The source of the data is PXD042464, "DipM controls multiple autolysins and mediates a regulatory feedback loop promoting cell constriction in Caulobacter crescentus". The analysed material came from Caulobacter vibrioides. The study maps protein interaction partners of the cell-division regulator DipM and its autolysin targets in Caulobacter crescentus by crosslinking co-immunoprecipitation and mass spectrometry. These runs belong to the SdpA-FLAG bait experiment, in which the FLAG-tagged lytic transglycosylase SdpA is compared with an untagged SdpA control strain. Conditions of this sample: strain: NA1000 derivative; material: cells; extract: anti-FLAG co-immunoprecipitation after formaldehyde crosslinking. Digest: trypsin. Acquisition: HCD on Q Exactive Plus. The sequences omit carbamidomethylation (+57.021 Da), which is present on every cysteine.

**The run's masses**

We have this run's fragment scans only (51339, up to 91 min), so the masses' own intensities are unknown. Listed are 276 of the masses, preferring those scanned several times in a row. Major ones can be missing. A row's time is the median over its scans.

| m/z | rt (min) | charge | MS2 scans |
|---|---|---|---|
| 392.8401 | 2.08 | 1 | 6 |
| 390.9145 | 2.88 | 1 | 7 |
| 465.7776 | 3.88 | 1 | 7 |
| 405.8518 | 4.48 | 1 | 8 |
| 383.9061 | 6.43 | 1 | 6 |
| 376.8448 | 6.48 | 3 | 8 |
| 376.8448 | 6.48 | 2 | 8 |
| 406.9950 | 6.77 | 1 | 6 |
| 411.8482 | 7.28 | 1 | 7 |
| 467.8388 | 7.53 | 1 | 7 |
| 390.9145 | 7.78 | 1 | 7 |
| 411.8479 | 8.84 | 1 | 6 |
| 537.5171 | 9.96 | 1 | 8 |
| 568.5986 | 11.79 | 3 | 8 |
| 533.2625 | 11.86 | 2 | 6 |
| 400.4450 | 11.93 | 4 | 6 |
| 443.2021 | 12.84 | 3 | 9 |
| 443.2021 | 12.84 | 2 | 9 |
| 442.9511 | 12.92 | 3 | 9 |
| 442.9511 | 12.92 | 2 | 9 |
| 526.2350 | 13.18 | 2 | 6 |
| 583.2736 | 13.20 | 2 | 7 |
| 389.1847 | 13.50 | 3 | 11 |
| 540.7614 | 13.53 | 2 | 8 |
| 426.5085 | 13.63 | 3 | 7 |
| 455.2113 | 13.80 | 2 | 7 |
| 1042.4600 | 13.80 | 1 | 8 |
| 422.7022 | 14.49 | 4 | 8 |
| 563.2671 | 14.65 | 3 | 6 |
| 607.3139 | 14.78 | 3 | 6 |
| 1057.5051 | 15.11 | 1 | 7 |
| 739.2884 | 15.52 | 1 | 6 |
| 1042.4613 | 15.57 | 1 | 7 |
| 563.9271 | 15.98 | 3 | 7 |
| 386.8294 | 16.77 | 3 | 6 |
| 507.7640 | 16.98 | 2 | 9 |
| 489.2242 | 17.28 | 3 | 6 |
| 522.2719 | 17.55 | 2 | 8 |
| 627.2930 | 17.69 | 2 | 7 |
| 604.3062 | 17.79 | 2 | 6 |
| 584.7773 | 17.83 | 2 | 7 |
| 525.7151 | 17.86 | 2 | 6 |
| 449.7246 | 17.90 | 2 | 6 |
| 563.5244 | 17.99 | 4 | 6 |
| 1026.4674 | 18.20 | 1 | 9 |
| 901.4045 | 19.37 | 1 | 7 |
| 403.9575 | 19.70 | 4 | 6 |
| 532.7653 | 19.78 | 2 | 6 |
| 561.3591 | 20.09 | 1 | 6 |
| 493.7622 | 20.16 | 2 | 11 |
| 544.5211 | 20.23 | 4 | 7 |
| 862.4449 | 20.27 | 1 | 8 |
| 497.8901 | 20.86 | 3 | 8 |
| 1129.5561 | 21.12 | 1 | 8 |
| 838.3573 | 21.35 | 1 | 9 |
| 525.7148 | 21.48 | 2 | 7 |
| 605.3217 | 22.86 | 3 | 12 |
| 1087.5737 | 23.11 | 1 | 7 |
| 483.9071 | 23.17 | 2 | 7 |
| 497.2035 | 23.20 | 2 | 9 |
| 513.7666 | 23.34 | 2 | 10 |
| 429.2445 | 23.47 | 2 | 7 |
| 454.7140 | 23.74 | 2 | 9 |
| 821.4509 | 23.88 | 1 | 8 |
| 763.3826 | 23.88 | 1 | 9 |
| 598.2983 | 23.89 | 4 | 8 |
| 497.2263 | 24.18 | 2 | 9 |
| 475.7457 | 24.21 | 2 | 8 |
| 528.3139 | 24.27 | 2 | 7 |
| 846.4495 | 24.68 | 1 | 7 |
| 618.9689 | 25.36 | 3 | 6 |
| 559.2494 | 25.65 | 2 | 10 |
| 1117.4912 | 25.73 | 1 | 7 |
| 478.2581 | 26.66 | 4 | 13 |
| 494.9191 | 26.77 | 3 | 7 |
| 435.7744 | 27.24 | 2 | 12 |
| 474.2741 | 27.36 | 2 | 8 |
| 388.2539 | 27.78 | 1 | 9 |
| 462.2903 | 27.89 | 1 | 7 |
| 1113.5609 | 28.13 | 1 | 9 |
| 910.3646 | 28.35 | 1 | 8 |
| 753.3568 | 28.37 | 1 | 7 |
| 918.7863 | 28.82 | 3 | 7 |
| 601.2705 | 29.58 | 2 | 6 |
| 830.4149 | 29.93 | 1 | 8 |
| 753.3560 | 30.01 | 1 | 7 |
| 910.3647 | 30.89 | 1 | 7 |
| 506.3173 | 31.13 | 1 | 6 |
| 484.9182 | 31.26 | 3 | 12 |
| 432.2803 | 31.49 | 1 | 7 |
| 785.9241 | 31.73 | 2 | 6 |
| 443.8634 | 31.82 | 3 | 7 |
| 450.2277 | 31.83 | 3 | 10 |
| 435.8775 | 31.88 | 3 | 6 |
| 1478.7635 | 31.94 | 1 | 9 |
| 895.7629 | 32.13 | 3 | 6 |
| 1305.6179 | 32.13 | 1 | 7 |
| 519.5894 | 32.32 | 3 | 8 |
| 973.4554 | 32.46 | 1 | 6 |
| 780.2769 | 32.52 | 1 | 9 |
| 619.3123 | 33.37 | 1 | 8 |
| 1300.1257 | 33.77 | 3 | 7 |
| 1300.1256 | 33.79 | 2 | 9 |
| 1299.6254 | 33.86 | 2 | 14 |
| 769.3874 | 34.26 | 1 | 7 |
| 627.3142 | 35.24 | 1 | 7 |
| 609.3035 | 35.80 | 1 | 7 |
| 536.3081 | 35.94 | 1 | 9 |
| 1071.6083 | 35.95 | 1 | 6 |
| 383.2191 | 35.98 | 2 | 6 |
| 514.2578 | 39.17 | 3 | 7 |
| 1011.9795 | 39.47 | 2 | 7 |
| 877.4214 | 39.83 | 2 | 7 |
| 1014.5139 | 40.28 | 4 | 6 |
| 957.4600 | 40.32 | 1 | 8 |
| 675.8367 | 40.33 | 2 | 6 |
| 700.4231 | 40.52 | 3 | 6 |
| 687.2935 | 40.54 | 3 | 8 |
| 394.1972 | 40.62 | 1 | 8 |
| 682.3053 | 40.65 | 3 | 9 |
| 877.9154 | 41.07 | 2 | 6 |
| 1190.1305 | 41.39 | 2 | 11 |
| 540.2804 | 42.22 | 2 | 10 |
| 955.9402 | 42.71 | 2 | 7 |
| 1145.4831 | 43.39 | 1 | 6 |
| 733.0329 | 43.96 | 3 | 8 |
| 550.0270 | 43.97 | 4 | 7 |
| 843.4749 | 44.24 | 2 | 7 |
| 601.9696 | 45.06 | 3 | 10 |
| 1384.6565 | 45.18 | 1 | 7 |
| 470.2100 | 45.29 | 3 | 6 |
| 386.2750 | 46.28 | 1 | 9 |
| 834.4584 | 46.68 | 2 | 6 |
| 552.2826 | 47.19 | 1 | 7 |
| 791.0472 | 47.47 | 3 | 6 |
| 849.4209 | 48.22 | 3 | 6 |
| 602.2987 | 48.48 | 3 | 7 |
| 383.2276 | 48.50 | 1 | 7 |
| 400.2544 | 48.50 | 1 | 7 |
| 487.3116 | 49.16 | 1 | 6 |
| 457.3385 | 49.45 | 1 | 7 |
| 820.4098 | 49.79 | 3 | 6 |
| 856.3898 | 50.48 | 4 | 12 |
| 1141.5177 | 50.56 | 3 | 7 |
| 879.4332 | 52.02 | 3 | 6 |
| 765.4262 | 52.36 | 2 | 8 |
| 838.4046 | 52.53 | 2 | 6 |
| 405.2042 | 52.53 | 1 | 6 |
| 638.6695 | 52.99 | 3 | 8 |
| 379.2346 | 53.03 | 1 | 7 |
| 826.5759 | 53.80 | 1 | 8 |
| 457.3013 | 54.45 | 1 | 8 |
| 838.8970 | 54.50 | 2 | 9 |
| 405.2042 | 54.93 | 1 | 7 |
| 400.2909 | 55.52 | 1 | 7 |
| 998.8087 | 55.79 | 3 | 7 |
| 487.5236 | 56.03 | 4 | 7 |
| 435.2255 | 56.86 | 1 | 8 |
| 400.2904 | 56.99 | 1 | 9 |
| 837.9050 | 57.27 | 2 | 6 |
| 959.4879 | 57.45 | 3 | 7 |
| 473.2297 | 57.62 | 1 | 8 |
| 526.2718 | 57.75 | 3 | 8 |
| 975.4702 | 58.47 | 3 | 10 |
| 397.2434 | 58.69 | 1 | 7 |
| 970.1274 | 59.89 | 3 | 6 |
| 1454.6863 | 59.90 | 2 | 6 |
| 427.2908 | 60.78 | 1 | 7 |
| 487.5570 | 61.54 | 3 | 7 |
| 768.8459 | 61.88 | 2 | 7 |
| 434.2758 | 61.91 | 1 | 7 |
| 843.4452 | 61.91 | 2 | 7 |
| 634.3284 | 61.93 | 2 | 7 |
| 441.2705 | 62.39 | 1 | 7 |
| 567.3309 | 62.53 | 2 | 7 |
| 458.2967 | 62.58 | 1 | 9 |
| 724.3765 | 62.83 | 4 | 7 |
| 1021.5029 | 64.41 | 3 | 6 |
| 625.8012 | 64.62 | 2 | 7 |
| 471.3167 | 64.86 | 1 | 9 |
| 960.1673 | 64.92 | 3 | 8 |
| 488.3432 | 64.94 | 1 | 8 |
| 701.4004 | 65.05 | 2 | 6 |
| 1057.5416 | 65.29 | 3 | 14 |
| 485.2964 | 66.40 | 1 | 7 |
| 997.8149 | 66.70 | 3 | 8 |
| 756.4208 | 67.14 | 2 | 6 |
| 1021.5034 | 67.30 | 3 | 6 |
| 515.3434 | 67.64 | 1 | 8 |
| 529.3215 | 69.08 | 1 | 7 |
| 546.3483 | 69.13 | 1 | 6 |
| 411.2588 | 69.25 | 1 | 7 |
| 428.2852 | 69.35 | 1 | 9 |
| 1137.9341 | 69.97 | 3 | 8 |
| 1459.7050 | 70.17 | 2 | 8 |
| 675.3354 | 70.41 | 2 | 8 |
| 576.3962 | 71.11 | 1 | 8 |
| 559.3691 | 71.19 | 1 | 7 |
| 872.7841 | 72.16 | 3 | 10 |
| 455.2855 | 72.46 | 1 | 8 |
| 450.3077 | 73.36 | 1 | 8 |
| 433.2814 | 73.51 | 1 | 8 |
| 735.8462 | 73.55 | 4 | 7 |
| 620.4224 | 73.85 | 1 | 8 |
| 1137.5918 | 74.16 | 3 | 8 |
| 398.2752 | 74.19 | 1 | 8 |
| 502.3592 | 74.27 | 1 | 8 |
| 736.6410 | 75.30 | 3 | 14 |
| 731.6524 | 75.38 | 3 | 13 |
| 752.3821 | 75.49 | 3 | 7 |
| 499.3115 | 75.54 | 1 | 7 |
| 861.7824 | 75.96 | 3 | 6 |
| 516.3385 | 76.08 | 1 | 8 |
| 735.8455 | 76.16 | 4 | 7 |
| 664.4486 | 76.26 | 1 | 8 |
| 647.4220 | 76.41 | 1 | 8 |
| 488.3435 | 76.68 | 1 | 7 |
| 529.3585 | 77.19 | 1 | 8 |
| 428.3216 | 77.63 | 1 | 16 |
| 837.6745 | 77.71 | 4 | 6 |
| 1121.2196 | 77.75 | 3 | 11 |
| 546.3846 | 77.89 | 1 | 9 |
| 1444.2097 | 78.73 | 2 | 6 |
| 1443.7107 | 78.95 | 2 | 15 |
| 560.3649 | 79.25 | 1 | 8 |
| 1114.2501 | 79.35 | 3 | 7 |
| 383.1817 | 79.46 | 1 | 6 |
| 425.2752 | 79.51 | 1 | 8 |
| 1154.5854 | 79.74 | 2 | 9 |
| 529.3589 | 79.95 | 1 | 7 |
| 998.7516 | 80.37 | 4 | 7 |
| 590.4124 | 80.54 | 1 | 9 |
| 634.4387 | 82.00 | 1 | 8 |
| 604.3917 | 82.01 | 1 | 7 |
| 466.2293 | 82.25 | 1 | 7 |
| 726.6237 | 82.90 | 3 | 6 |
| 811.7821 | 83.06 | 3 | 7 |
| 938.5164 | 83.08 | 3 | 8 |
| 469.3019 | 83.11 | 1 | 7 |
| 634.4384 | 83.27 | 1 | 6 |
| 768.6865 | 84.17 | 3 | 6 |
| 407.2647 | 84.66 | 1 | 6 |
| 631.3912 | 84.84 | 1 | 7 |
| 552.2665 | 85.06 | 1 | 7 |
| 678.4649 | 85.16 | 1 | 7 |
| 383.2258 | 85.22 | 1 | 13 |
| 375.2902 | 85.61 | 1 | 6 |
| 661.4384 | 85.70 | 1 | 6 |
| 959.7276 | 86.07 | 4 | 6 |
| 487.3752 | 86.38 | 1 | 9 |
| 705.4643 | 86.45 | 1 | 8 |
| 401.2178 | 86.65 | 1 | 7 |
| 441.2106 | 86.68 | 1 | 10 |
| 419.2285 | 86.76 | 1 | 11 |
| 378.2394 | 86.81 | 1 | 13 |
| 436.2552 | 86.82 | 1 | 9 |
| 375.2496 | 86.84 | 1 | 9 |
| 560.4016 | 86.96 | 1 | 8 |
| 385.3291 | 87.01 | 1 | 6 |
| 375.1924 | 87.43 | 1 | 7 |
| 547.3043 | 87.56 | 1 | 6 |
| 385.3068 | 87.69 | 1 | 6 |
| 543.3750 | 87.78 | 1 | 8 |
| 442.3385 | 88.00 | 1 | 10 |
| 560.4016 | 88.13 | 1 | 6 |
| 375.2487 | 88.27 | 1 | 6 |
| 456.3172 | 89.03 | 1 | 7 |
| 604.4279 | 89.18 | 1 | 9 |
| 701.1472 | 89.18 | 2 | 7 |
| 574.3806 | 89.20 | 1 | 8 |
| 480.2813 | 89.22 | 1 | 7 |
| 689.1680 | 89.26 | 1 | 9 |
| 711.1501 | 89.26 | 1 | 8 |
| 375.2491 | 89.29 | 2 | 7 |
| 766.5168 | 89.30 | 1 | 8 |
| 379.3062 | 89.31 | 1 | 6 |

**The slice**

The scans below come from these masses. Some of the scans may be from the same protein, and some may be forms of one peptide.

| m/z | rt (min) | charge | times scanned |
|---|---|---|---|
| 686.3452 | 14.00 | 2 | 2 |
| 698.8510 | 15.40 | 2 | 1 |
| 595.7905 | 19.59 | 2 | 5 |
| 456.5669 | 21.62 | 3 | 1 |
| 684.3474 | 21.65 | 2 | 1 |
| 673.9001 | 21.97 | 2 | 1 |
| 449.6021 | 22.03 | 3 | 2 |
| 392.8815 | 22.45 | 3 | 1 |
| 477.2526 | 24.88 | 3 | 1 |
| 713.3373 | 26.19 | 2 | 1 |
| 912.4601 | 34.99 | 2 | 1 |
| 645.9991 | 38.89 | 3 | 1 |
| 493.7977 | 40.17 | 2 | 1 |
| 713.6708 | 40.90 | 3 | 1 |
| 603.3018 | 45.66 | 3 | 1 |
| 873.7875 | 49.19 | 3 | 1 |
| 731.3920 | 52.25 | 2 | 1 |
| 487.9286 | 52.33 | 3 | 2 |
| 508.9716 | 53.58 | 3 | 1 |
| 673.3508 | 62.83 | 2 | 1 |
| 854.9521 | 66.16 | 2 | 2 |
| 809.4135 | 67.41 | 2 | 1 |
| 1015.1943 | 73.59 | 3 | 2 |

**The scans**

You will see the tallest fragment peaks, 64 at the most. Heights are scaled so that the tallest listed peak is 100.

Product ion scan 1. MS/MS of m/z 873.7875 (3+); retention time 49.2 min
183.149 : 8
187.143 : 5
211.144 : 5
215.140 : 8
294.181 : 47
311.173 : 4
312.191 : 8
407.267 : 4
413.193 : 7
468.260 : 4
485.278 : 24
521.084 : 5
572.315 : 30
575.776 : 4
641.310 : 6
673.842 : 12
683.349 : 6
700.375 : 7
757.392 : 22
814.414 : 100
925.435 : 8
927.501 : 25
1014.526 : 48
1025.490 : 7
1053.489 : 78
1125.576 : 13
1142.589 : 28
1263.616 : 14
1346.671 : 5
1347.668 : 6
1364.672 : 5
Annotation:
* 485.278 = y4
* 572.315 = y5 +S
* 700.375 = y6 +Q
* 757.392 = y7 +G
* 814.414 = y8 +G
* 927.501 = y9 +L
* 1014.526 = y10 +S
* 1142.589 = y11 +Q
* 413.193 = b4
* 925.435 = b8
* 1053.489 = b10 +GA
* 575.776 = b11^2 +P
* 1263.616 = b12 +L
* 1364.672 = b13 +T
* 468.260 = y4-17
* 683.349 = y6-17
* 1125.576 = y11-17
* 1346.671 = b13-18
* 673.842 = b13-18^2
* 1025.490 = a10
* 183.149 = internal-PL-28
* 187.143 = internal-LT-28
* 211.144 = internal-PL
* 215.140 = internal-LT
* 294.181 = internal-PLT-18
* 311.173 = internal-PVN
* 312.191 = internal-PLT
* 1347.668 = b13-18 isotope
Possible peptides: {"FAGHPWTQGAPLTIQSLGGQSPVNR": "almost certain, 99%"}
Source protein: Glycosyl hydrolase (CCNA_02102, A0A0H3C8Z0)

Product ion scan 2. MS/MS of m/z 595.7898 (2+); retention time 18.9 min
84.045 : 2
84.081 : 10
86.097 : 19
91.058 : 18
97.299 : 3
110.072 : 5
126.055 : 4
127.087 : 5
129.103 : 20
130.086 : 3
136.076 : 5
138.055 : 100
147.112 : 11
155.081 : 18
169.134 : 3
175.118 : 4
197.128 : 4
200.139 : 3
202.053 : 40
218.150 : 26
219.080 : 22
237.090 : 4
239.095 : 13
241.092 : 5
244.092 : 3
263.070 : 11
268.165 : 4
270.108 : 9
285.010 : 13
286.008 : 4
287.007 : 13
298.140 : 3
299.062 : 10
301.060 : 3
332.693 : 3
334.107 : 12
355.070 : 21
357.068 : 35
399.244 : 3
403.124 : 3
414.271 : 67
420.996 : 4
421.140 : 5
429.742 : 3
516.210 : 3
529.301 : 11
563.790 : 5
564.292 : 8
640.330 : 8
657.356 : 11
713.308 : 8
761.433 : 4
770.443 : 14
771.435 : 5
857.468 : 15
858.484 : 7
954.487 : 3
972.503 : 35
Annotation: none
Possible peptides: no peptide assigned

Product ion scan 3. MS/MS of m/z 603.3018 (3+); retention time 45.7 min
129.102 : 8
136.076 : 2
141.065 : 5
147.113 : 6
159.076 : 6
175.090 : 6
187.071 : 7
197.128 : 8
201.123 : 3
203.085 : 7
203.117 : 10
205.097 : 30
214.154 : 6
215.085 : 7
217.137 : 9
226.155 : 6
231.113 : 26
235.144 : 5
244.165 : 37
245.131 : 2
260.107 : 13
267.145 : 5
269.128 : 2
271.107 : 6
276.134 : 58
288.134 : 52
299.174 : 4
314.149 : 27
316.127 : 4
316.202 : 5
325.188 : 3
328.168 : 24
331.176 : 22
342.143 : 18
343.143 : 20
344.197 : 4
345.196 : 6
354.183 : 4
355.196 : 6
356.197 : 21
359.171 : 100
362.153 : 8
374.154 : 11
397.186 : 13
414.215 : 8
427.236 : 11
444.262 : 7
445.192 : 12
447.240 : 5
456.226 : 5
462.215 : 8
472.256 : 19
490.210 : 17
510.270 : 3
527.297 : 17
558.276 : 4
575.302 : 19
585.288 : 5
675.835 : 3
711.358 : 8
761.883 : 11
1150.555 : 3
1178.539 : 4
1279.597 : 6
Annotation:
* 147.113 = y1 +K
* 244.165 = y2 +P
* 675.835 = y11^2
* 711.358 = y12^2 +A
* 761.883 = y13^2 +T
* 187.071 = b2 +AD
* 129.102 = y1-18
* 226.155 = y2-18
* 355.196 = y3-18
* 159.076 = a2
Possible peptides: {"ADVTAFDRDLMTVEPK": "highly likely, 90%"}
Source protein: Metal-dependent hydrolase (CCNA_00695, A0A0H3C7L1)

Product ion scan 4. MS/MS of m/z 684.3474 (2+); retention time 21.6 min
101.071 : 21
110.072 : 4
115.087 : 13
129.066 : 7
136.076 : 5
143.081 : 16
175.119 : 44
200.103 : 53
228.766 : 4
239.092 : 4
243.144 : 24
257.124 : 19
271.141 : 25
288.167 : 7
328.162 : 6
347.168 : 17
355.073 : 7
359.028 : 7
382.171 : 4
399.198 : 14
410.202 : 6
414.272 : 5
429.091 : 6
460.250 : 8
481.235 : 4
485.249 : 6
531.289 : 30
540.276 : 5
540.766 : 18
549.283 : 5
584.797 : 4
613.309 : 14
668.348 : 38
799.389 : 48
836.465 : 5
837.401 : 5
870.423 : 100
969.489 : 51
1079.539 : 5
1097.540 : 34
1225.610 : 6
Annotation:
* 175.119 = y1 +R
* 347.168 = y3 +GD
* 460.250 = y4 +I
* 531.289 = y5 +A
* 668.348 = y6 +H
* 799.389 = y7 +M
* 870.423 = y8 +A
* 969.489 = y9 +V
* 485.249 = y9^2
* 1097.540 = y10 +Q
* 549.283 = y10^2
* 584.797 = y11^2 +A
* 1225.610 = y12 +G
* 613.309 = y12^2
* 143.081 = b2 +AA
* 200.103 = b3 +G
* 271.141 = b4 +A
* 399.198 = b5 +Q
* 837.401 = b9
* 1079.539 = y10-18
* 540.276 = y10-18^2
* 540.766 = y10-17^2
* 382.171 = b5-17
* 481.235 = b6-17
* 410.202 = b9-18^2
* 115.087 = a2
* 243.144 = a4
* 129.066 = internal-AG
* 257.124 = internal-GAQ
* 328.162 = internal-AGAQ
* 101.071 = imm Q
* 110.072 = imm H
Possible peptides: {"AAGAQVAMHAIGDR": "almost certain, 99%"}
Source protein: Metal-dependent hydrolase (CCNA_00695, A0A0H3C7L1)

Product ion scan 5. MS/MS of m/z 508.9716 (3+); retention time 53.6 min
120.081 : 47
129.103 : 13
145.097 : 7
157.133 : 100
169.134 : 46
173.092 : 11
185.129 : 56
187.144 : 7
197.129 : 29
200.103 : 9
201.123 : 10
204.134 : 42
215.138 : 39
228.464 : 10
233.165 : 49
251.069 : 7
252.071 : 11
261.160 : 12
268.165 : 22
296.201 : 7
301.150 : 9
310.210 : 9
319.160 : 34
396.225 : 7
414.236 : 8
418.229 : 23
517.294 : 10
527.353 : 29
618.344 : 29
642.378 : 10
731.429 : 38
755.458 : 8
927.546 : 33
Annotation:
* 204.134 = y2 +GK
* 319.160 = y3 +D
* 418.229 = y4 +V
* 517.294 = y5 +V
* 618.344 = y6 +T
* 731.429 = y7 +L
* 927.546 = y9 +PV
* 185.129 = b2 +AI
* 129.103 = y1-18
* 301.150 = y3-18
* 157.133 = a2
* 145.097 = internal-TA-28
* 169.134 = internal-PV-28
* 173.092 = internal-TA
* 187.144 = internal-LT-28
* 197.129 = internal-PV
* 200.103 = internal-AQ
* 201.123 = internal-TV
* 215.138 = internal-LT
* 310.210 = internal-PVL
* 396.225 = internal-AQPV
* 414.236 = internal-LTAQ
Possible peptides: {"AILTAQPVLTVVDGK": "almost certain, 99%"}
Source protein: Metal-dependent hydrolase (CCNA_00695, A0A0H3C7L1)

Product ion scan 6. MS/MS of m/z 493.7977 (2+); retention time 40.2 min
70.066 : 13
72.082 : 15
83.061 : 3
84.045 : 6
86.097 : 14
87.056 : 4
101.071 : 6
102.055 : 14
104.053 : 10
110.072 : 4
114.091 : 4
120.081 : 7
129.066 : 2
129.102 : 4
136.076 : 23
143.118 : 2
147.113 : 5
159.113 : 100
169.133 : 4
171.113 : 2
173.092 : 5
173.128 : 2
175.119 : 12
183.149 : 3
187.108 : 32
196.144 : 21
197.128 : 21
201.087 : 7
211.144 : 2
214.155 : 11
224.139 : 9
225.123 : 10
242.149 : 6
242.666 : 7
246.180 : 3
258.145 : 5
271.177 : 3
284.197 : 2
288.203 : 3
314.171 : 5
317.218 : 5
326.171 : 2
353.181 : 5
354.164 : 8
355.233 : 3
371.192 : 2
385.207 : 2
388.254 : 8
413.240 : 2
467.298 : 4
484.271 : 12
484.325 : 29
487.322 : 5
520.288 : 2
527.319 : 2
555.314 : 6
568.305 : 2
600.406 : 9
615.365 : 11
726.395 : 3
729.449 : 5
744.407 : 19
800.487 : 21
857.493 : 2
Annotation:
* 147.113 = y1 +K
* 246.180 = y2 +V
* 317.218 = y3 +A
* 388.254 = y4 +A
* 487.322 = y5 +V
* 600.406 = y6 +L
* 729.449 = y7 +E
* 800.487 = y8 +A
* 187.108 = b2 +SV
* 258.145 = b3 +A
* 129.102 = y1-18
* 159.113 = a2
* 284.197 = internal-LVA
* 314.171 = internal-AEL
* 355.233 = internal-LVAA
* 413.240 = internal-VAEL
* 72.082 = imm V
* 84.045 = imm E-18
* 86.097 = imm L/I
* 102.055 = imm E
Possible peptides: {"SVAELVAAVK": "almost certain, 99%"}
Source protein: Metal-dependent hydrolase (CCNA_00695, A0A0H3C7L1)
Looks chimeric with: QLEMPVIR, charge 2, m/z 493.28; its peaks: y1 175.119, b2 242.149, y2 288.203, b3 371.192, y4 484.325, y5 615.365, y6 744.407, y7 857.493

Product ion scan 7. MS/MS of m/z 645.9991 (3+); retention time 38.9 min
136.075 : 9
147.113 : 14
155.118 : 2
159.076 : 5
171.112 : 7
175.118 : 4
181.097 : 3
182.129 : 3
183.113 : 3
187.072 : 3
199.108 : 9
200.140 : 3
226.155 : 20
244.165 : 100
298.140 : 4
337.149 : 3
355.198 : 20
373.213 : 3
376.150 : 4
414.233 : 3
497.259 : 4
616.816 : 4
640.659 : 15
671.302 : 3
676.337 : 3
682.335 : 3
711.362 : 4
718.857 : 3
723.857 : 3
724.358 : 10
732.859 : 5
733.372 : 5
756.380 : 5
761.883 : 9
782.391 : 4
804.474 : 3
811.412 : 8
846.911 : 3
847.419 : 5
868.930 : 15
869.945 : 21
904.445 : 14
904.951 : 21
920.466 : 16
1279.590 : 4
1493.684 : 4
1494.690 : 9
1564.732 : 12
Against scan 3, the neutral mass is about 128.09 Da heavier. The peaks in common include that scan's y1, y2, y12^2 and y13^2.
Annotation:
* 147.113 = y1 +K
* 244.165 = y2 +P
* 373.213 = y3 +E
* 711.362 = y12^2
* 761.883 = y13^2 +T
* 811.412 = y14^2 +V
* 868.930 = y15^2 +D
* 904.445 = y16^2 +A
* 200.140 = b2 +KA
* 414.233 = b4 +DV
* 616.816 = b11^2
* 682.335 = b12^2 +M
* 732.859 = b13^2 +T
* 782.391 = b14^2 +V
* 846.911 = b15^2 +E
* 226.155 = y2-18
* 355.198 = y3-18
* 182.129 = b2-18
* 183.113 = b2-17
* 298.140 = b3-17
* 199.108 = b4-17^2
* 723.857 = b13-18^2
* 724.358 = b13-17^2
* 159.076 = internal-AD-28
* 187.072 = internal-AD
* 847.419 = b15^2 isotope
* 904.951 = y16^2 isotope
Possible peptides: {"KADVTAFDRDLMTVEPK": "almost certain, 99%"}
Source protein: Metal-dependent hydrolase (CCNA_00695, A0A0H3C7L1)

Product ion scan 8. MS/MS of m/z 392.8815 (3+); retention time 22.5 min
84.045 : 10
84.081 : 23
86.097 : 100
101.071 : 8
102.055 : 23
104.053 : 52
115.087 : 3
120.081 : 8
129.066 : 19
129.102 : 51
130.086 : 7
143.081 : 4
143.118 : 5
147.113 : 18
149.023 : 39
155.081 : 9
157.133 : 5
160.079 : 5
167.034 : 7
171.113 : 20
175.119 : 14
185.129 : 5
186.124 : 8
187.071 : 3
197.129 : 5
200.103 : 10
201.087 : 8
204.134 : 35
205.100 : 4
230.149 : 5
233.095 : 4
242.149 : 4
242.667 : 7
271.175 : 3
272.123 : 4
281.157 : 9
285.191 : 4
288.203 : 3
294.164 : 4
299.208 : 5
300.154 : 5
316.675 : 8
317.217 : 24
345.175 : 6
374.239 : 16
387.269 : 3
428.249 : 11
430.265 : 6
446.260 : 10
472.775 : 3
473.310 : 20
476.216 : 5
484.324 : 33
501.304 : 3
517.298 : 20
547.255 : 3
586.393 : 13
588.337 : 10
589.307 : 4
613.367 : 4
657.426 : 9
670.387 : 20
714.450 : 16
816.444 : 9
Annotation:
* 147.113 = y1 +K
* 204.134 = y2 +G
* 317.217 = y3 +L
* 446.260 = y4 +E
* 517.298 = y5 +A
* 588.337 = y6 +A
* 816.444 = y8 +DI
* 472.775 = y9^2 +K
* 233.095 = b2 +MT
* 476.216 = b4 +KD
* 589.307 = b5 +I
* 129.102 = y1-18
* 130.086 = y1-17
* 186.124 = y2-18
* 299.208 = y3-18
* 428.249 = y4-18
* 205.100 = a2
* 272.123 = internal-AAE
* 300.154 = internal-DIA
* 345.175 = internal-TKD
* 84.045 = imm E-18
* 84.081 = imm K-17
* 86.097 = imm L/I
* 102.055 = imm E
* 104.053 = imm M
Possible peptides: {"MTKDIAAELGK": "almost certain, 99%"}
Source protein: DUF3606 domain-containing protein (CCNA_00428, A0A0H3C5V9)
Looks chimeric with: AGALVGGIK, charge 2, m/z 393.25; its peaks: b2 129.066, b3 200.103, y4 374.239, y5 473.310, y6 586.393, y7 657.426, y8 714.450

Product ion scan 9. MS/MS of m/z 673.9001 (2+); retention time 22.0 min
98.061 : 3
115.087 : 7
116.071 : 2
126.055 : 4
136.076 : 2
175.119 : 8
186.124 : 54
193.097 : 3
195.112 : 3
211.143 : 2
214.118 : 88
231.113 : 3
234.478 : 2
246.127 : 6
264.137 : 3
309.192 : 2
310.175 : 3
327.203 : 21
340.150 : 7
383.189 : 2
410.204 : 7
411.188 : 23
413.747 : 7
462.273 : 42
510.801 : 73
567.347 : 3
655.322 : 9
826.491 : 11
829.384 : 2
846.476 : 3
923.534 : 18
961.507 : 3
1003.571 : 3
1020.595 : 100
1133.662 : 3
Annotation:
* 175.119 = y1 +R
* 826.491 = y7
* 413.747 = y7^2
* 923.534 = y8 +P
* 462.273 = y8^2
* 1020.595 = y9 +P
* 510.801 = y9^2
* 567.347 = y10^2 +I
* 214.118 = b2 +NV
* 327.203 = b3 +I
* 1003.571 = y9-17
* 309.192 = b3-18
* 310.175 = b3-17
* 186.124 = a2
* 195.112 = internal-PP
* 211.143 = internal-IP
Possible peptides: {"NVIPPPNQALKR": "highly likely, 90%"}
Source protein: Metal-dependent hydrolase (CCNA_00695, A0A0H3C7L1)

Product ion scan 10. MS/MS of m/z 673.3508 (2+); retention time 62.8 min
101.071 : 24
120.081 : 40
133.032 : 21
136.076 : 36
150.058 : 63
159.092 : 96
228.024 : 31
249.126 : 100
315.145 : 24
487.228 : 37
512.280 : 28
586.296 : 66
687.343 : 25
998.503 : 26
Annotation:
* 150.058 = y1 +M
* 249.126 = y2 +V
* 487.228 = b4
* 586.296 = b5 +V
* 998.503 = b9
* 315.145 = internal-WQ
* 101.071 = imm Q
* 159.092 = imm W
Possible peptides: {"TAWQVLGNQVVM": "highly likely, 90%"}
Source protein: Alkaline phosphatase (CCNA_00487, A0A0H3C5Z5)

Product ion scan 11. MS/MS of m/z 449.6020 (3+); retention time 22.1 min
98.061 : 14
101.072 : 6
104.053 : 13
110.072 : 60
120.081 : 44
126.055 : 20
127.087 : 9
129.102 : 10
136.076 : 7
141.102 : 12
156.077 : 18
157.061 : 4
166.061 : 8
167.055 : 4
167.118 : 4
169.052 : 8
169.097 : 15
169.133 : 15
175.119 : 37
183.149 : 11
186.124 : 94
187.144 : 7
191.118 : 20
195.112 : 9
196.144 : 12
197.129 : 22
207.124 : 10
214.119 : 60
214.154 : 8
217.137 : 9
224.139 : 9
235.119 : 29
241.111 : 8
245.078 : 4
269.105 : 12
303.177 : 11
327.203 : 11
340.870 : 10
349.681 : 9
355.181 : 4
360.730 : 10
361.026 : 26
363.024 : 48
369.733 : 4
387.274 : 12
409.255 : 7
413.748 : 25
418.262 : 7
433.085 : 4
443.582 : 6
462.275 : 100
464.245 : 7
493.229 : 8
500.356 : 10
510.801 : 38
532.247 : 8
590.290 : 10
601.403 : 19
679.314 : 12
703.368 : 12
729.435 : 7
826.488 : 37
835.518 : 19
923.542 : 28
Same neutral mass as scan 9, in a different charge state and at about the same time. Shared peaks include scan 9's b2, b3, y1, y7, y7^2, y8, y8^2 and y9^2.
Annotation:
* 175.119 = y1 +R
* 729.435 = y6
* 826.488 = y7 +P
* 413.748 = y7^2
* 923.542 = y8 +P
* 462.275 = y8^2
* 510.801 = y9^2 +P
* 340.870 = y9^3
* 214.119 = b2 +NV
* 327.203 = b3 +I
* 186.124 = a2
* 101.072 = imm Q
Possible peptides: {"NVIPPPNQALKR": "almost certain, 99%"}
Source protein: Metal-dependent hydrolase (CCNA_00695, A0A0H3C7L1)

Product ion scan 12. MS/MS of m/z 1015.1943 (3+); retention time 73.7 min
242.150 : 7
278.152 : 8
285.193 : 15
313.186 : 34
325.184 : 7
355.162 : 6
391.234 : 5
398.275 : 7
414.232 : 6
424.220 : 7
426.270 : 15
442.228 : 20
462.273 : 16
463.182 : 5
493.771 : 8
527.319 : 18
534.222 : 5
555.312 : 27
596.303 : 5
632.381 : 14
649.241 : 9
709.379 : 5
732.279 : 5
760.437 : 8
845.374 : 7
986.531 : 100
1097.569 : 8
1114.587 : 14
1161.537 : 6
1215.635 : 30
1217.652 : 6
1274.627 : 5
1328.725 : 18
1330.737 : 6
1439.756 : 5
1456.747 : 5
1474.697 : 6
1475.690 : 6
Annotation:
* 278.152 = y2 +MK
* 391.234 = y3 +L
* 462.273 = y4 +A
* 632.381 = y6 +GL
* 760.437 = y7 +Q
* 986.531 = y9 +PE
* 493.771 = y9^2
* 1114.587 = y10 +Q
* 1215.635 = y11 +T
* 1328.725 = y12 +L
* 313.186 = b4
* 426.270 = b5 +L
* 555.312 = b6 +E
* 1474.697 = b15
* 1097.569 = y10-17
* 1439.756 = y13-17
* 285.193 = a4
* 398.275 = a5
* 527.319 = a6
* 242.150 = internal-LQ
* 355.162 = internal-QPE
* 463.182 = internal-PYSD
* 596.303 = internal-PEQGLA
* 649.241 = internal-PYSDAD
* 1475.690 = b15 isotope
Possible peptides: {"GAALLEPYSDADTLGLQLTQPEQGLALMK": "highly likely, 90%"}
Source protein: Metal-dependent hydrolase (CCNA_00695, A0A0H3C7L1)

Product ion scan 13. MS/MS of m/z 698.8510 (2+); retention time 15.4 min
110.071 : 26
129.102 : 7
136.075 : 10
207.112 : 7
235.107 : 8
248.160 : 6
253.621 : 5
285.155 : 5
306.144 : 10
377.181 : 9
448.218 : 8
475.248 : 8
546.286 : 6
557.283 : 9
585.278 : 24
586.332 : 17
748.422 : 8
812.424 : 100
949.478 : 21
Annotation:
* 586.332 = y6
* 812.424 = y8 +PE
* 949.478 = y9 +H
* 475.248 = y9^2
* 546.286 = y11^2 +AA
* 235.107 = b2 +AY
* 306.144 = b3 +A
* 377.181 = b4 +A
* 448.218 = b5 +A
* 585.278 = b6 +H
* 207.112 = a2
* 557.283 = a6
* 110.071 = imm H
* 136.075 = imm Y
Possible peptides: {"AYAAAHPEGPISGR": "highly likely, 90%"}
Source protein: Metal-dependent hydrolase (CCNA_00695, A0A0H3C7L1)

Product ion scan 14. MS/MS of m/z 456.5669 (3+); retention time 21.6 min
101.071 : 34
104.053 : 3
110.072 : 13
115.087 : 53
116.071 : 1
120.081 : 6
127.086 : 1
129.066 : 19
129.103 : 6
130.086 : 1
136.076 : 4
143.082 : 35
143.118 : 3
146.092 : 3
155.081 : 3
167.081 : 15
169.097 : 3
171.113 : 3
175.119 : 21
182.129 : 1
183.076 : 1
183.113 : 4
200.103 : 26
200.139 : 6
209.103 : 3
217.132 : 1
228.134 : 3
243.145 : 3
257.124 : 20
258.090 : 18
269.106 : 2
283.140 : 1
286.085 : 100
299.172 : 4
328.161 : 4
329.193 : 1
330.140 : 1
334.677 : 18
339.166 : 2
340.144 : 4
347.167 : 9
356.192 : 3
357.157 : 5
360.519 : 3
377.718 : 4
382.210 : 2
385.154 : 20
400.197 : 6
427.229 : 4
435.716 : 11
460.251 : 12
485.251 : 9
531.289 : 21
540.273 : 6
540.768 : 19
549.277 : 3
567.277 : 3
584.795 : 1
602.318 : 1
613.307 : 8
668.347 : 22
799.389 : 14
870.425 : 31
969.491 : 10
The same neutral mass as scan 4, at another charge and at about the same time. The peaks in common include that scan's y6, y7, y8, y9, y9^2, y10^2, y11^2 and y12^2.
Annotation:
* 175.119 = y1 +R
* 347.167 = y3 +GD
* 460.251 = y4 +I
* 531.289 = y5 +A
* 668.347 = y6 +H
* 334.677 = y6^2
* 799.389 = y7 +M
* 400.197 = y7^2
* 870.425 = y8 +A
* 435.716 = y8^2
* 969.491 = y9 +V
* 485.251 = y9^2
* 549.277 = y10^2 +Q
* 584.795 = y11^2 +A
* 613.307 = y12^2 +G
* 143.082 = b2 +AA
* 200.103 = b3 +G
* 330.140 = y3-17
* 540.273 = y10-18^2
* 540.768 = y10-17^2
* 115.087 = a2
* 129.066 = internal-AG
* 143.118 = internal-VA-28
* 171.113 = internal-VA
* 200.139 = internal-QV-28
* 209.103 = internal-HA
* 228.134 = internal-QV
* 257.124 = internal-GAQ
* 269.106 = internal-MH
* 299.172 = internal-AQV
* 328.161 = internal-AGAQ
* 340.144 = internal-AMH
* 356.192 = internal-GAQV
* 101.071 = imm Q
* 104.053 = imm M
* 110.072 = imm H
Possible peptides: {"AAGAQVAMHAIGDR": "almost certain, 99%"}
Source protein: Metal-dependent hydrolase (CCNA_00695, A0A0H3C7L1)

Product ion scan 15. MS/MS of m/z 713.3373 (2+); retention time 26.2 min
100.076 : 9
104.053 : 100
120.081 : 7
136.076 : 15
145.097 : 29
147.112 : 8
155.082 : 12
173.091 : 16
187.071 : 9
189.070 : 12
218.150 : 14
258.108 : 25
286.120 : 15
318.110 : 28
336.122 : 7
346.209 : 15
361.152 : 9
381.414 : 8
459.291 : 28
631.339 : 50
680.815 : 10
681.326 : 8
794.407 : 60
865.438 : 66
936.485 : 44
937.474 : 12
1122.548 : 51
Annotation:
* 147.112 = y1 +K
* 218.150 = y2 +A
* 346.209 = y3 +Q
* 459.291 = y4 +L
* 631.339 = y6 +GD
* 794.407 = y7 +Y
* 865.438 = y8 +A
* 936.485 = y9 +A
* 1122.548 = y11 +GE
* 173.091 = b2 +AT
* 361.152 = b4 +MG
* 155.082 = b2-18
* 286.120 = b3-18
* 145.097 = a2
* 187.071 = internal-GE
* 189.070 = internal-MG
* 258.108 = internal-GEA
* 318.110 = internal-MGE
* 104.053 = imm M
* 136.076 = imm Y
Possible peptides: {"ATMGEAAYGDLQAK": "almost certain, 99%"}
Source protein: Alkaline phosphatase (CCNA_00487, A0A0H3C5Z5)

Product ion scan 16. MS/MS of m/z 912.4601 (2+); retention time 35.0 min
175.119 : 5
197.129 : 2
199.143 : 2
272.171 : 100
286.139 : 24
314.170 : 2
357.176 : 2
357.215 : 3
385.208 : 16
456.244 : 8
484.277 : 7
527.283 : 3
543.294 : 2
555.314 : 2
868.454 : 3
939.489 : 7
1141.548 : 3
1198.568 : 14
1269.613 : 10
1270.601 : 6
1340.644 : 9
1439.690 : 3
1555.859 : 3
Annotation:
* 175.119 = y1 +R
* 272.171 = y2 +P
* 543.294 = y5 +VGD
* 868.454 = y8 +PVE
* 939.489 = y9 +A
* 1141.548 = y11 +SD
* 1198.568 = y12 +G
* 1269.613 = y13 +A
* 1340.644 = y14 +A
* 286.139 = b3 +ADV
* 385.208 = b4 +V
* 484.277 = b5 +V
* 555.314 = b6 +A
* 357.215 = a4
* 197.129 = internal-PV
* 199.143 = internal-VV
* 314.170 = internal-DVV
Possible peptides: {"ADVVVAAGSDAPVEVGDPR": "almost certain, 99%"}
Source protein: Metal-dependent hydrolase (CCNA_00695, A0A0H3C7L1)

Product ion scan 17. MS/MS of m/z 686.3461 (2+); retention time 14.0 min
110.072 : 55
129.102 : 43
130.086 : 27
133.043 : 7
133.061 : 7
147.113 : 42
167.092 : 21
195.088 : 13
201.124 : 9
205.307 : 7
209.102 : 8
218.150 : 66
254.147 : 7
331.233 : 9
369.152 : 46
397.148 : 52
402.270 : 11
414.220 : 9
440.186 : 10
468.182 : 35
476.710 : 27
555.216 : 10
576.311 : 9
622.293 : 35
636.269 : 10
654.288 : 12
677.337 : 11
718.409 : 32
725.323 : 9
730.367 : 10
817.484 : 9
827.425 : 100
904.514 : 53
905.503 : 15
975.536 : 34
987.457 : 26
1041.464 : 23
Annotation:
* 147.113 = y1 +K
* 218.150 = y2 +A
* 331.233 = y3 +L
* 402.270 = y4 +A
* 718.409 = y8
* 817.484 = y9 +V
* 904.514 = y10 +S
* 975.536 = y11 +A
* 397.148 = b4
* 468.182 = b5 +A
* 555.216 = b6 +S
* 654.288 = b7 +V
* 725.323 = b8 +A
* 1041.464 = b12
* 129.102 = y1-18
* 130.086 = y1-17
* 201.124 = y2-17
* 576.311 = y13-18^2
* 636.269 = b7-18
* 476.710 = b11-18^2
* 369.152 = a4
* 440.186 = a5
* 677.337 = parent-18^2
* 167.092 = internal-GH-28
* 195.088 = internal-GH
* 209.102 = internal-HA
* 110.072 = imm H
Possible peptides: {"SDGHASVASSAALAK": "almost certain, 99%"}
Source protein: Metal-dependent hydrolase (CCNA_00695, A0A0H3C7L1)

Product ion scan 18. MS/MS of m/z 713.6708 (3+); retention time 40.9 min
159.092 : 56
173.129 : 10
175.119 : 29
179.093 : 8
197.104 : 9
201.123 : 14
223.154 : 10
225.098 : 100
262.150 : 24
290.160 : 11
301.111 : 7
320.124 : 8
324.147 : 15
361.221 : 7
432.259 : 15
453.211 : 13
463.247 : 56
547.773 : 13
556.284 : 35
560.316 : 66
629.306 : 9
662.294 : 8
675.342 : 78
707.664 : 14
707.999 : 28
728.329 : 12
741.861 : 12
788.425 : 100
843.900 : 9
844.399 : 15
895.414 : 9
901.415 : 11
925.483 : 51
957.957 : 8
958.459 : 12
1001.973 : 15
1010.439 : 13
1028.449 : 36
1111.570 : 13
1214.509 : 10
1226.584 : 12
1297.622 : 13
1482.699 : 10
Annotation:
* 175.119 = y1 +R
* 262.150 = y2 +S
* 361.221 = y3 +V
* 432.259 = y4 +A
* 560.316 = y5 +Q
* 675.342 = y6 +D
* 788.425 = y7 +L
* 925.483 = y8 +H
* 463.247 = y8^2
* 1111.570 = y9 +W
* 556.284 = y9^2
* 1226.584 = y10 +D
* 1297.622 = y11 +A
* 1482.699 = y13 +AN
* 741.861 = y13^2
* 843.900 = y15^2 +GF
* 901.415 = y16^2 +D
* 957.957 = y17^2 +L
* 225.098 = b2 +HS
* 453.211 = b4 +LD
* 728.329 = b7 +GFA
* 1028.449 = b10 +NAD
* 1214.509 = b11 +W
* 547.773 = y9-17^2
* 895.414 = b9-18
* 1010.439 = b10-18
* 197.104 = a2
* 707.664 = parent-18^3
* 707.999 = parent-17^3
* 173.129 = internal-SL-28
* 201.123 = internal-SL
* 301.111 = internal-NAD
* 320.124 = internal-DGF
* 324.147 = internal-WH
* 159.092 = imm W
* 844.399 = y15^2 isotope
* 958.459 = y17^2 isotope
Possible peptides: {"HSLDGFANADWHLDQAVSR": "almost certain, 99%"}
Source protein: Metal-dependent hydrolase (CCNA_00695, A0A0H3C7L1)

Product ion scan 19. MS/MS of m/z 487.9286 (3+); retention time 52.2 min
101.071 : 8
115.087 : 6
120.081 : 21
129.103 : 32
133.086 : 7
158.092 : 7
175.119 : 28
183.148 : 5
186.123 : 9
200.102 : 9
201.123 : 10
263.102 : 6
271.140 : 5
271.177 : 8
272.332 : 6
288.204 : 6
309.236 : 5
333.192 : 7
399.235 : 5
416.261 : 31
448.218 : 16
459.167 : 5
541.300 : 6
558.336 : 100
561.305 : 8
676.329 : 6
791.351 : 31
Annotation:
* 175.119 = y1 +R
* 288.204 = y2 +L
* 416.261 = y3 +Q
* 558.336 = y5 +AA
* 186.123 = b2 +GK
* 333.192 = b3 +F
* 448.218 = b4 +D
* 561.305 = b5 +L
* 676.329 = b6 +D
* 791.351 = b7 +D
* 158.092 = y1-17
* 271.177 = y2-17
* 399.235 = y3-17
* 200.102 = internal-AQ
* 263.102 = internal-FD
* 271.140 = internal-AAQ
* 101.071 = imm Q
* 120.081 = imm F
Possible peptides: {"GKFDLDDLAAQLR": "almost certain, 99%"}
Source protein: Signal recognition particle protein (srp, A0A0H3CCF4)

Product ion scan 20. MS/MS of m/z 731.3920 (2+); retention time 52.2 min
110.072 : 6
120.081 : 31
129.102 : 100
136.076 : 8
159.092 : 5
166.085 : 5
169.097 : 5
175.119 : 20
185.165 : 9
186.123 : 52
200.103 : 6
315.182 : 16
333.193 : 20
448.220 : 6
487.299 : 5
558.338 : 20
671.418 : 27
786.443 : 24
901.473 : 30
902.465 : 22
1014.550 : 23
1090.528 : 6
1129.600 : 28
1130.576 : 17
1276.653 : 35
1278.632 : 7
Same neutral mass as scan 19, in a different charge state and at about the same time. Recurring here: scan 19's b2, b3, b4, y1 and y5.
Annotation:
* 175.119 = y1 +R
* 487.299 = y4 +AQL
* 558.338 = y5 +A
* 671.418 = y6 +L
* 786.443 = y7 +D
* 901.473 = y8 +D
* 1014.550 = y9 +L
* 1129.600 = y10 +D
* 1276.653 = y11 +F
* 186.123 = b2 +GK
* 333.193 = b3 +F
* 448.220 = b4 +D
* 169.097 = b2-17
* 315.182 = b3-18
* 200.103 = internal-AQ
* 120.081 = imm F
Possible peptides: {"GKFDLDDLAAQLR": "almost certain, 99%"}
Source protein: Signal recognition particle protein (srp, A0A0H3CCF4)

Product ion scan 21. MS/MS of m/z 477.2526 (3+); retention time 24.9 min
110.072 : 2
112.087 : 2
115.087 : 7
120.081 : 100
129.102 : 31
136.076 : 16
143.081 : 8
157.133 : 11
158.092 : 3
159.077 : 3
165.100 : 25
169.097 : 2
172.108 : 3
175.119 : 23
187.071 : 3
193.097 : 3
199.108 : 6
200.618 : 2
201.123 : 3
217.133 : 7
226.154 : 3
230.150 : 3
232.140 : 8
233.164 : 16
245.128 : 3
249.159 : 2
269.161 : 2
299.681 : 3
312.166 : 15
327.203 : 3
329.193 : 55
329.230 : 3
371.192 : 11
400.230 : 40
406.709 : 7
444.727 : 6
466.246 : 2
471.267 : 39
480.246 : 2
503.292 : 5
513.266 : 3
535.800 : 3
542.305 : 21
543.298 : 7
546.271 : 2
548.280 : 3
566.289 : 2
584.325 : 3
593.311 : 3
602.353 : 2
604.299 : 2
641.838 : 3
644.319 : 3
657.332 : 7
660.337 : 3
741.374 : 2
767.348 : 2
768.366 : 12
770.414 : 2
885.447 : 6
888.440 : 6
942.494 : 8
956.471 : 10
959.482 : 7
Annotation:
* 175.119 = y1 +R
* 232.140 = y2 +G
* 329.193 = y3 +P
* 165.100 = y3^2
* 400.230 = y4 +A
* 200.618 = y4^2
* 471.267 = y5 +A
* 542.305 = y6 +A
* 657.332 = y7 +D
* 770.414 = y8 +L
* 885.447 = y9 +D
* 956.471 = y10 +A
* 593.311 = y12^2 +TK
* 641.838 = y13^2 +P
* 245.128 = b2 +FP
* 660.337 = b6
* 888.440 = b8 +LD
* 444.727 = b8^2
* 959.482 = b9 +A
* 480.246 = b9^2
* 158.092 = y1-17
* 312.166 = y3-17
* 217.133 = a2
* 115.087 = internal-AA-28
* 143.081 = internal-AA
* 159.077 = internal-AD-28
* 169.097 = internal-AP
* 187.071 = internal-AD
* 199.108 = internal-PT
* 230.150 = internal-TK
* 327.203 = internal-PTK
* 371.192 = internal-LDAA
* 513.266 = internal-PTKAD
* 112.087 = imm R-17
* 120.081 = imm F
Possible peptides: {"FPTKADLDAAAPGR": "almost certain, 99%"}
Source protein: Metal-dependent hydrolase (CCNA_00695, A0A0H3C7L1)

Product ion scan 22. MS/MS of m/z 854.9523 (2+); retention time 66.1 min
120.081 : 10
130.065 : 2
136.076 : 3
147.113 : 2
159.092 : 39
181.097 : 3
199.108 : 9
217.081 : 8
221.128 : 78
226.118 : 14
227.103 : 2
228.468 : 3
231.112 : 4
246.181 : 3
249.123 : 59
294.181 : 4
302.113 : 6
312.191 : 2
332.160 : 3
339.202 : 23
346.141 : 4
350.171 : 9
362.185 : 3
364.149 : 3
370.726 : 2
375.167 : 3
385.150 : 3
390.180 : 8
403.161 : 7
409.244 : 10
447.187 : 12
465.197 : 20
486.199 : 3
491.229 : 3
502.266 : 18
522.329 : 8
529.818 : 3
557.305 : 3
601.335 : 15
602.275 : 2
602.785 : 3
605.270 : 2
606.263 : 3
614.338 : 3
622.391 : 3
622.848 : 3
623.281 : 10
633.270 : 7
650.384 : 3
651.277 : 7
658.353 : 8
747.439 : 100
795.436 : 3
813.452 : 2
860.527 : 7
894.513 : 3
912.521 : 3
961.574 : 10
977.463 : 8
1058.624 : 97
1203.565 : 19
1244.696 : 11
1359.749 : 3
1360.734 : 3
Annotation:
* 147.113 = y1 +K
* 246.181 = y2 +V
* 409.244 = y3 +Y
* 522.329 = y4 +L
* 650.384 = y5 +Q
* 747.439 = y6 +P
* 860.527 = y7 +I
* 961.574 = y8 +T
* 1058.624 = y9 +P
* 529.818 = y9^2
* 1244.696 = y10 +W
* 249.123 = b2 +TF
* 350.171 = b3 +T
* 465.197 = b4 +D
* 651.277 = b5 +W
* 614.338 = y10-17^2
* 231.112 = b2-18
* 332.160 = b3-18
* 447.187 = b4-18
* 633.270 = b5-18
* 221.128 = a2
* 623.281 = a5
* 181.097 = internal-PT-18
* 199.108 = internal-PT
* 217.081 = internal-TD
* 226.118 = internal-PQ
* 294.181 = internal-PTI-18
* 302.113 = internal-DW
* 312.191 = internal-PTI
* 339.202 = internal-IPQ
* 346.141 = internal-FTD-18
* 364.149 = internal-FTD
* 385.150 = internal-TDW-18
* 403.161 = internal-TDW
* 502.266 = internal-PQLY
* 601.335 = internal-PQLYV
* 120.081 = imm F
* 136.076 = imm Y
* 159.092 = imm W
Possible peptides: {"TFTDWPTIPQLYVK": "almost certain, 99%"}
Source protein: Glutaredoxin (CCNA_02591, A0A0H3CA63)
Looks chimeric with: AAADAAQATGFLSALPEGFDTPVGER, charge 3, m/z 854.75; its peaks: y5 557.305, y6 658.353, y9 977.463, y11 1203.565

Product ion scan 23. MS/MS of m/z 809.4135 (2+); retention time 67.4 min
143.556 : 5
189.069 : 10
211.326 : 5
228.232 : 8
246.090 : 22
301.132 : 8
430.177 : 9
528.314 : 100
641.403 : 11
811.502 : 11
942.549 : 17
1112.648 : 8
Annotation:
* 528.314 = y5
* 641.403 = y6 +L
* 811.502 = y8 +GL
* 942.549 = y9 +M
* 1112.648 = y11 +GI
* 189.069 = b2 +MG
* 246.090 = b3 +G
Possible peptides: {"MGGMEGIMGLLPGVQK": "highly likely, 90%"}
Source protein: Signal recognition particle protein (srp, A0A0H3CCF4)

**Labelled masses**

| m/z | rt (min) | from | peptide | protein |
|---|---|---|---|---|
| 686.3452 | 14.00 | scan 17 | SDGHASVASSAALAK | Metal-dependent hydrolase (A0A0H3C7L1) |
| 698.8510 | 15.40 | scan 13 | AYAAAHPEGPISGR | Metal-dependent hydrolase (A0A0H3C7L1) |
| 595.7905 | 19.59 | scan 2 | unknown | - |
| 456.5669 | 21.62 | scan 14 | AAGAQVAMHAIGDR | Metal-dependent hydrolase (A0A0H3C7L1) |
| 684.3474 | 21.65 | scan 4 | AAGAQVAMHAIGDR | Metal-dependent hydrolase (A0A0H3C7L1) |
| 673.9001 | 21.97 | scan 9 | NVIPPPNQALKR | Metal-dependent hydrolase (A0A0H3C7L1) |
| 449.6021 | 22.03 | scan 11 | NVIPPPNQALKR | Metal-dependent hydrolase (A0A0H3C7L1) |
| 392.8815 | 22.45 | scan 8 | MTKDIAAELGK | DUF3606 domain-containing protein (A0A0H3C5V9) |
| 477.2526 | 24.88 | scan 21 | FPTKADLDAAAPGR | Metal-dependent hydrolase (A0A0H3C7L1) |
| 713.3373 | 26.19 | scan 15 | ATMGEAAYGDLQAK | Alkaline phosphatase (A0A0H3C5Z5) |
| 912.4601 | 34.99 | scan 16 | ADVVVAAGSDAPVEVGDPR | Metal-dependent hydrolase (A0A0H3C7L1) |
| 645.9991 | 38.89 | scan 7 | KADVTAFDRDLMTVEPK | Metal-dependent hydrolase (A0A0H3C7L1) |
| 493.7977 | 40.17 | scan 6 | SVAELVAAVK | Metal-dependent hydrolase (A0A0H3C7L1) |
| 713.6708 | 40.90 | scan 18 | HSLDGFANADWHLDQAVSR | Metal-dependent hydrolase (A0A0H3C7L1) |
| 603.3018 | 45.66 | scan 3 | ADVTAFDRDLMTVEPK | Metal-dependent hydrolase (A0A0H3C7L1) |
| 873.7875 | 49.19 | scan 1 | FAGHPWTQGAPLTIQSLGGQSPVNR | Glycosyl hydrolase (A0A0H3C8Z0) |
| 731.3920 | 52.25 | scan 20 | GKFDLDDLAAQLR | srp |
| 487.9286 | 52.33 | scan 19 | GKFDLDDLAAQLR | srp |
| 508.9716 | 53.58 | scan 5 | AILTAQPVLTVVDGK | Metal-dependent hydrolase (A0A0H3C7L1) |
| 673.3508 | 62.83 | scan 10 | TAWQVLGNQVVM | Alkaline phosphatase (A0A0H3C5Z5) |
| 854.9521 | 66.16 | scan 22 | TFTDWPTIPQLYVK | Glutaredoxin (A0A0H3CA63) |
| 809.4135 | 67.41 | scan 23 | MGGMEGIMGLLPGVQK | srp |
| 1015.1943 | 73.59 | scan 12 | GAALLEPYSDADTLGLQLTQPEQGLALMK | Metal-dependent hydrolase (A0A0H3C7L1) |

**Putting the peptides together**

- Scans 3, 4, 5, 6, 7, 9, 11, 12, 13, 14, 16, 17, 18 and 21: 12 peptides of Metal-dependent hydrolase (CCNA_00695, A0A0H3C7L1). These scans cover residues 105-128, 140-153, 160-174, 211-222, 308-336, 340-353, 433-451, 461-479 and 508-539 of its 544 residues.
- Scans 10 and 15: 2 peptides of Alkaline phosphatase (CCNA_00487, A0A0H3C5Z5). These scans cover residues 365-376 and 386-399 of its 564 residues.
- Scans 19, 20 and 23: 2 peptides of Signal recognition particle protein (srp, A0A0H3CCF4). These scans cover residues 327-339 and 344-359 of its 508 residues.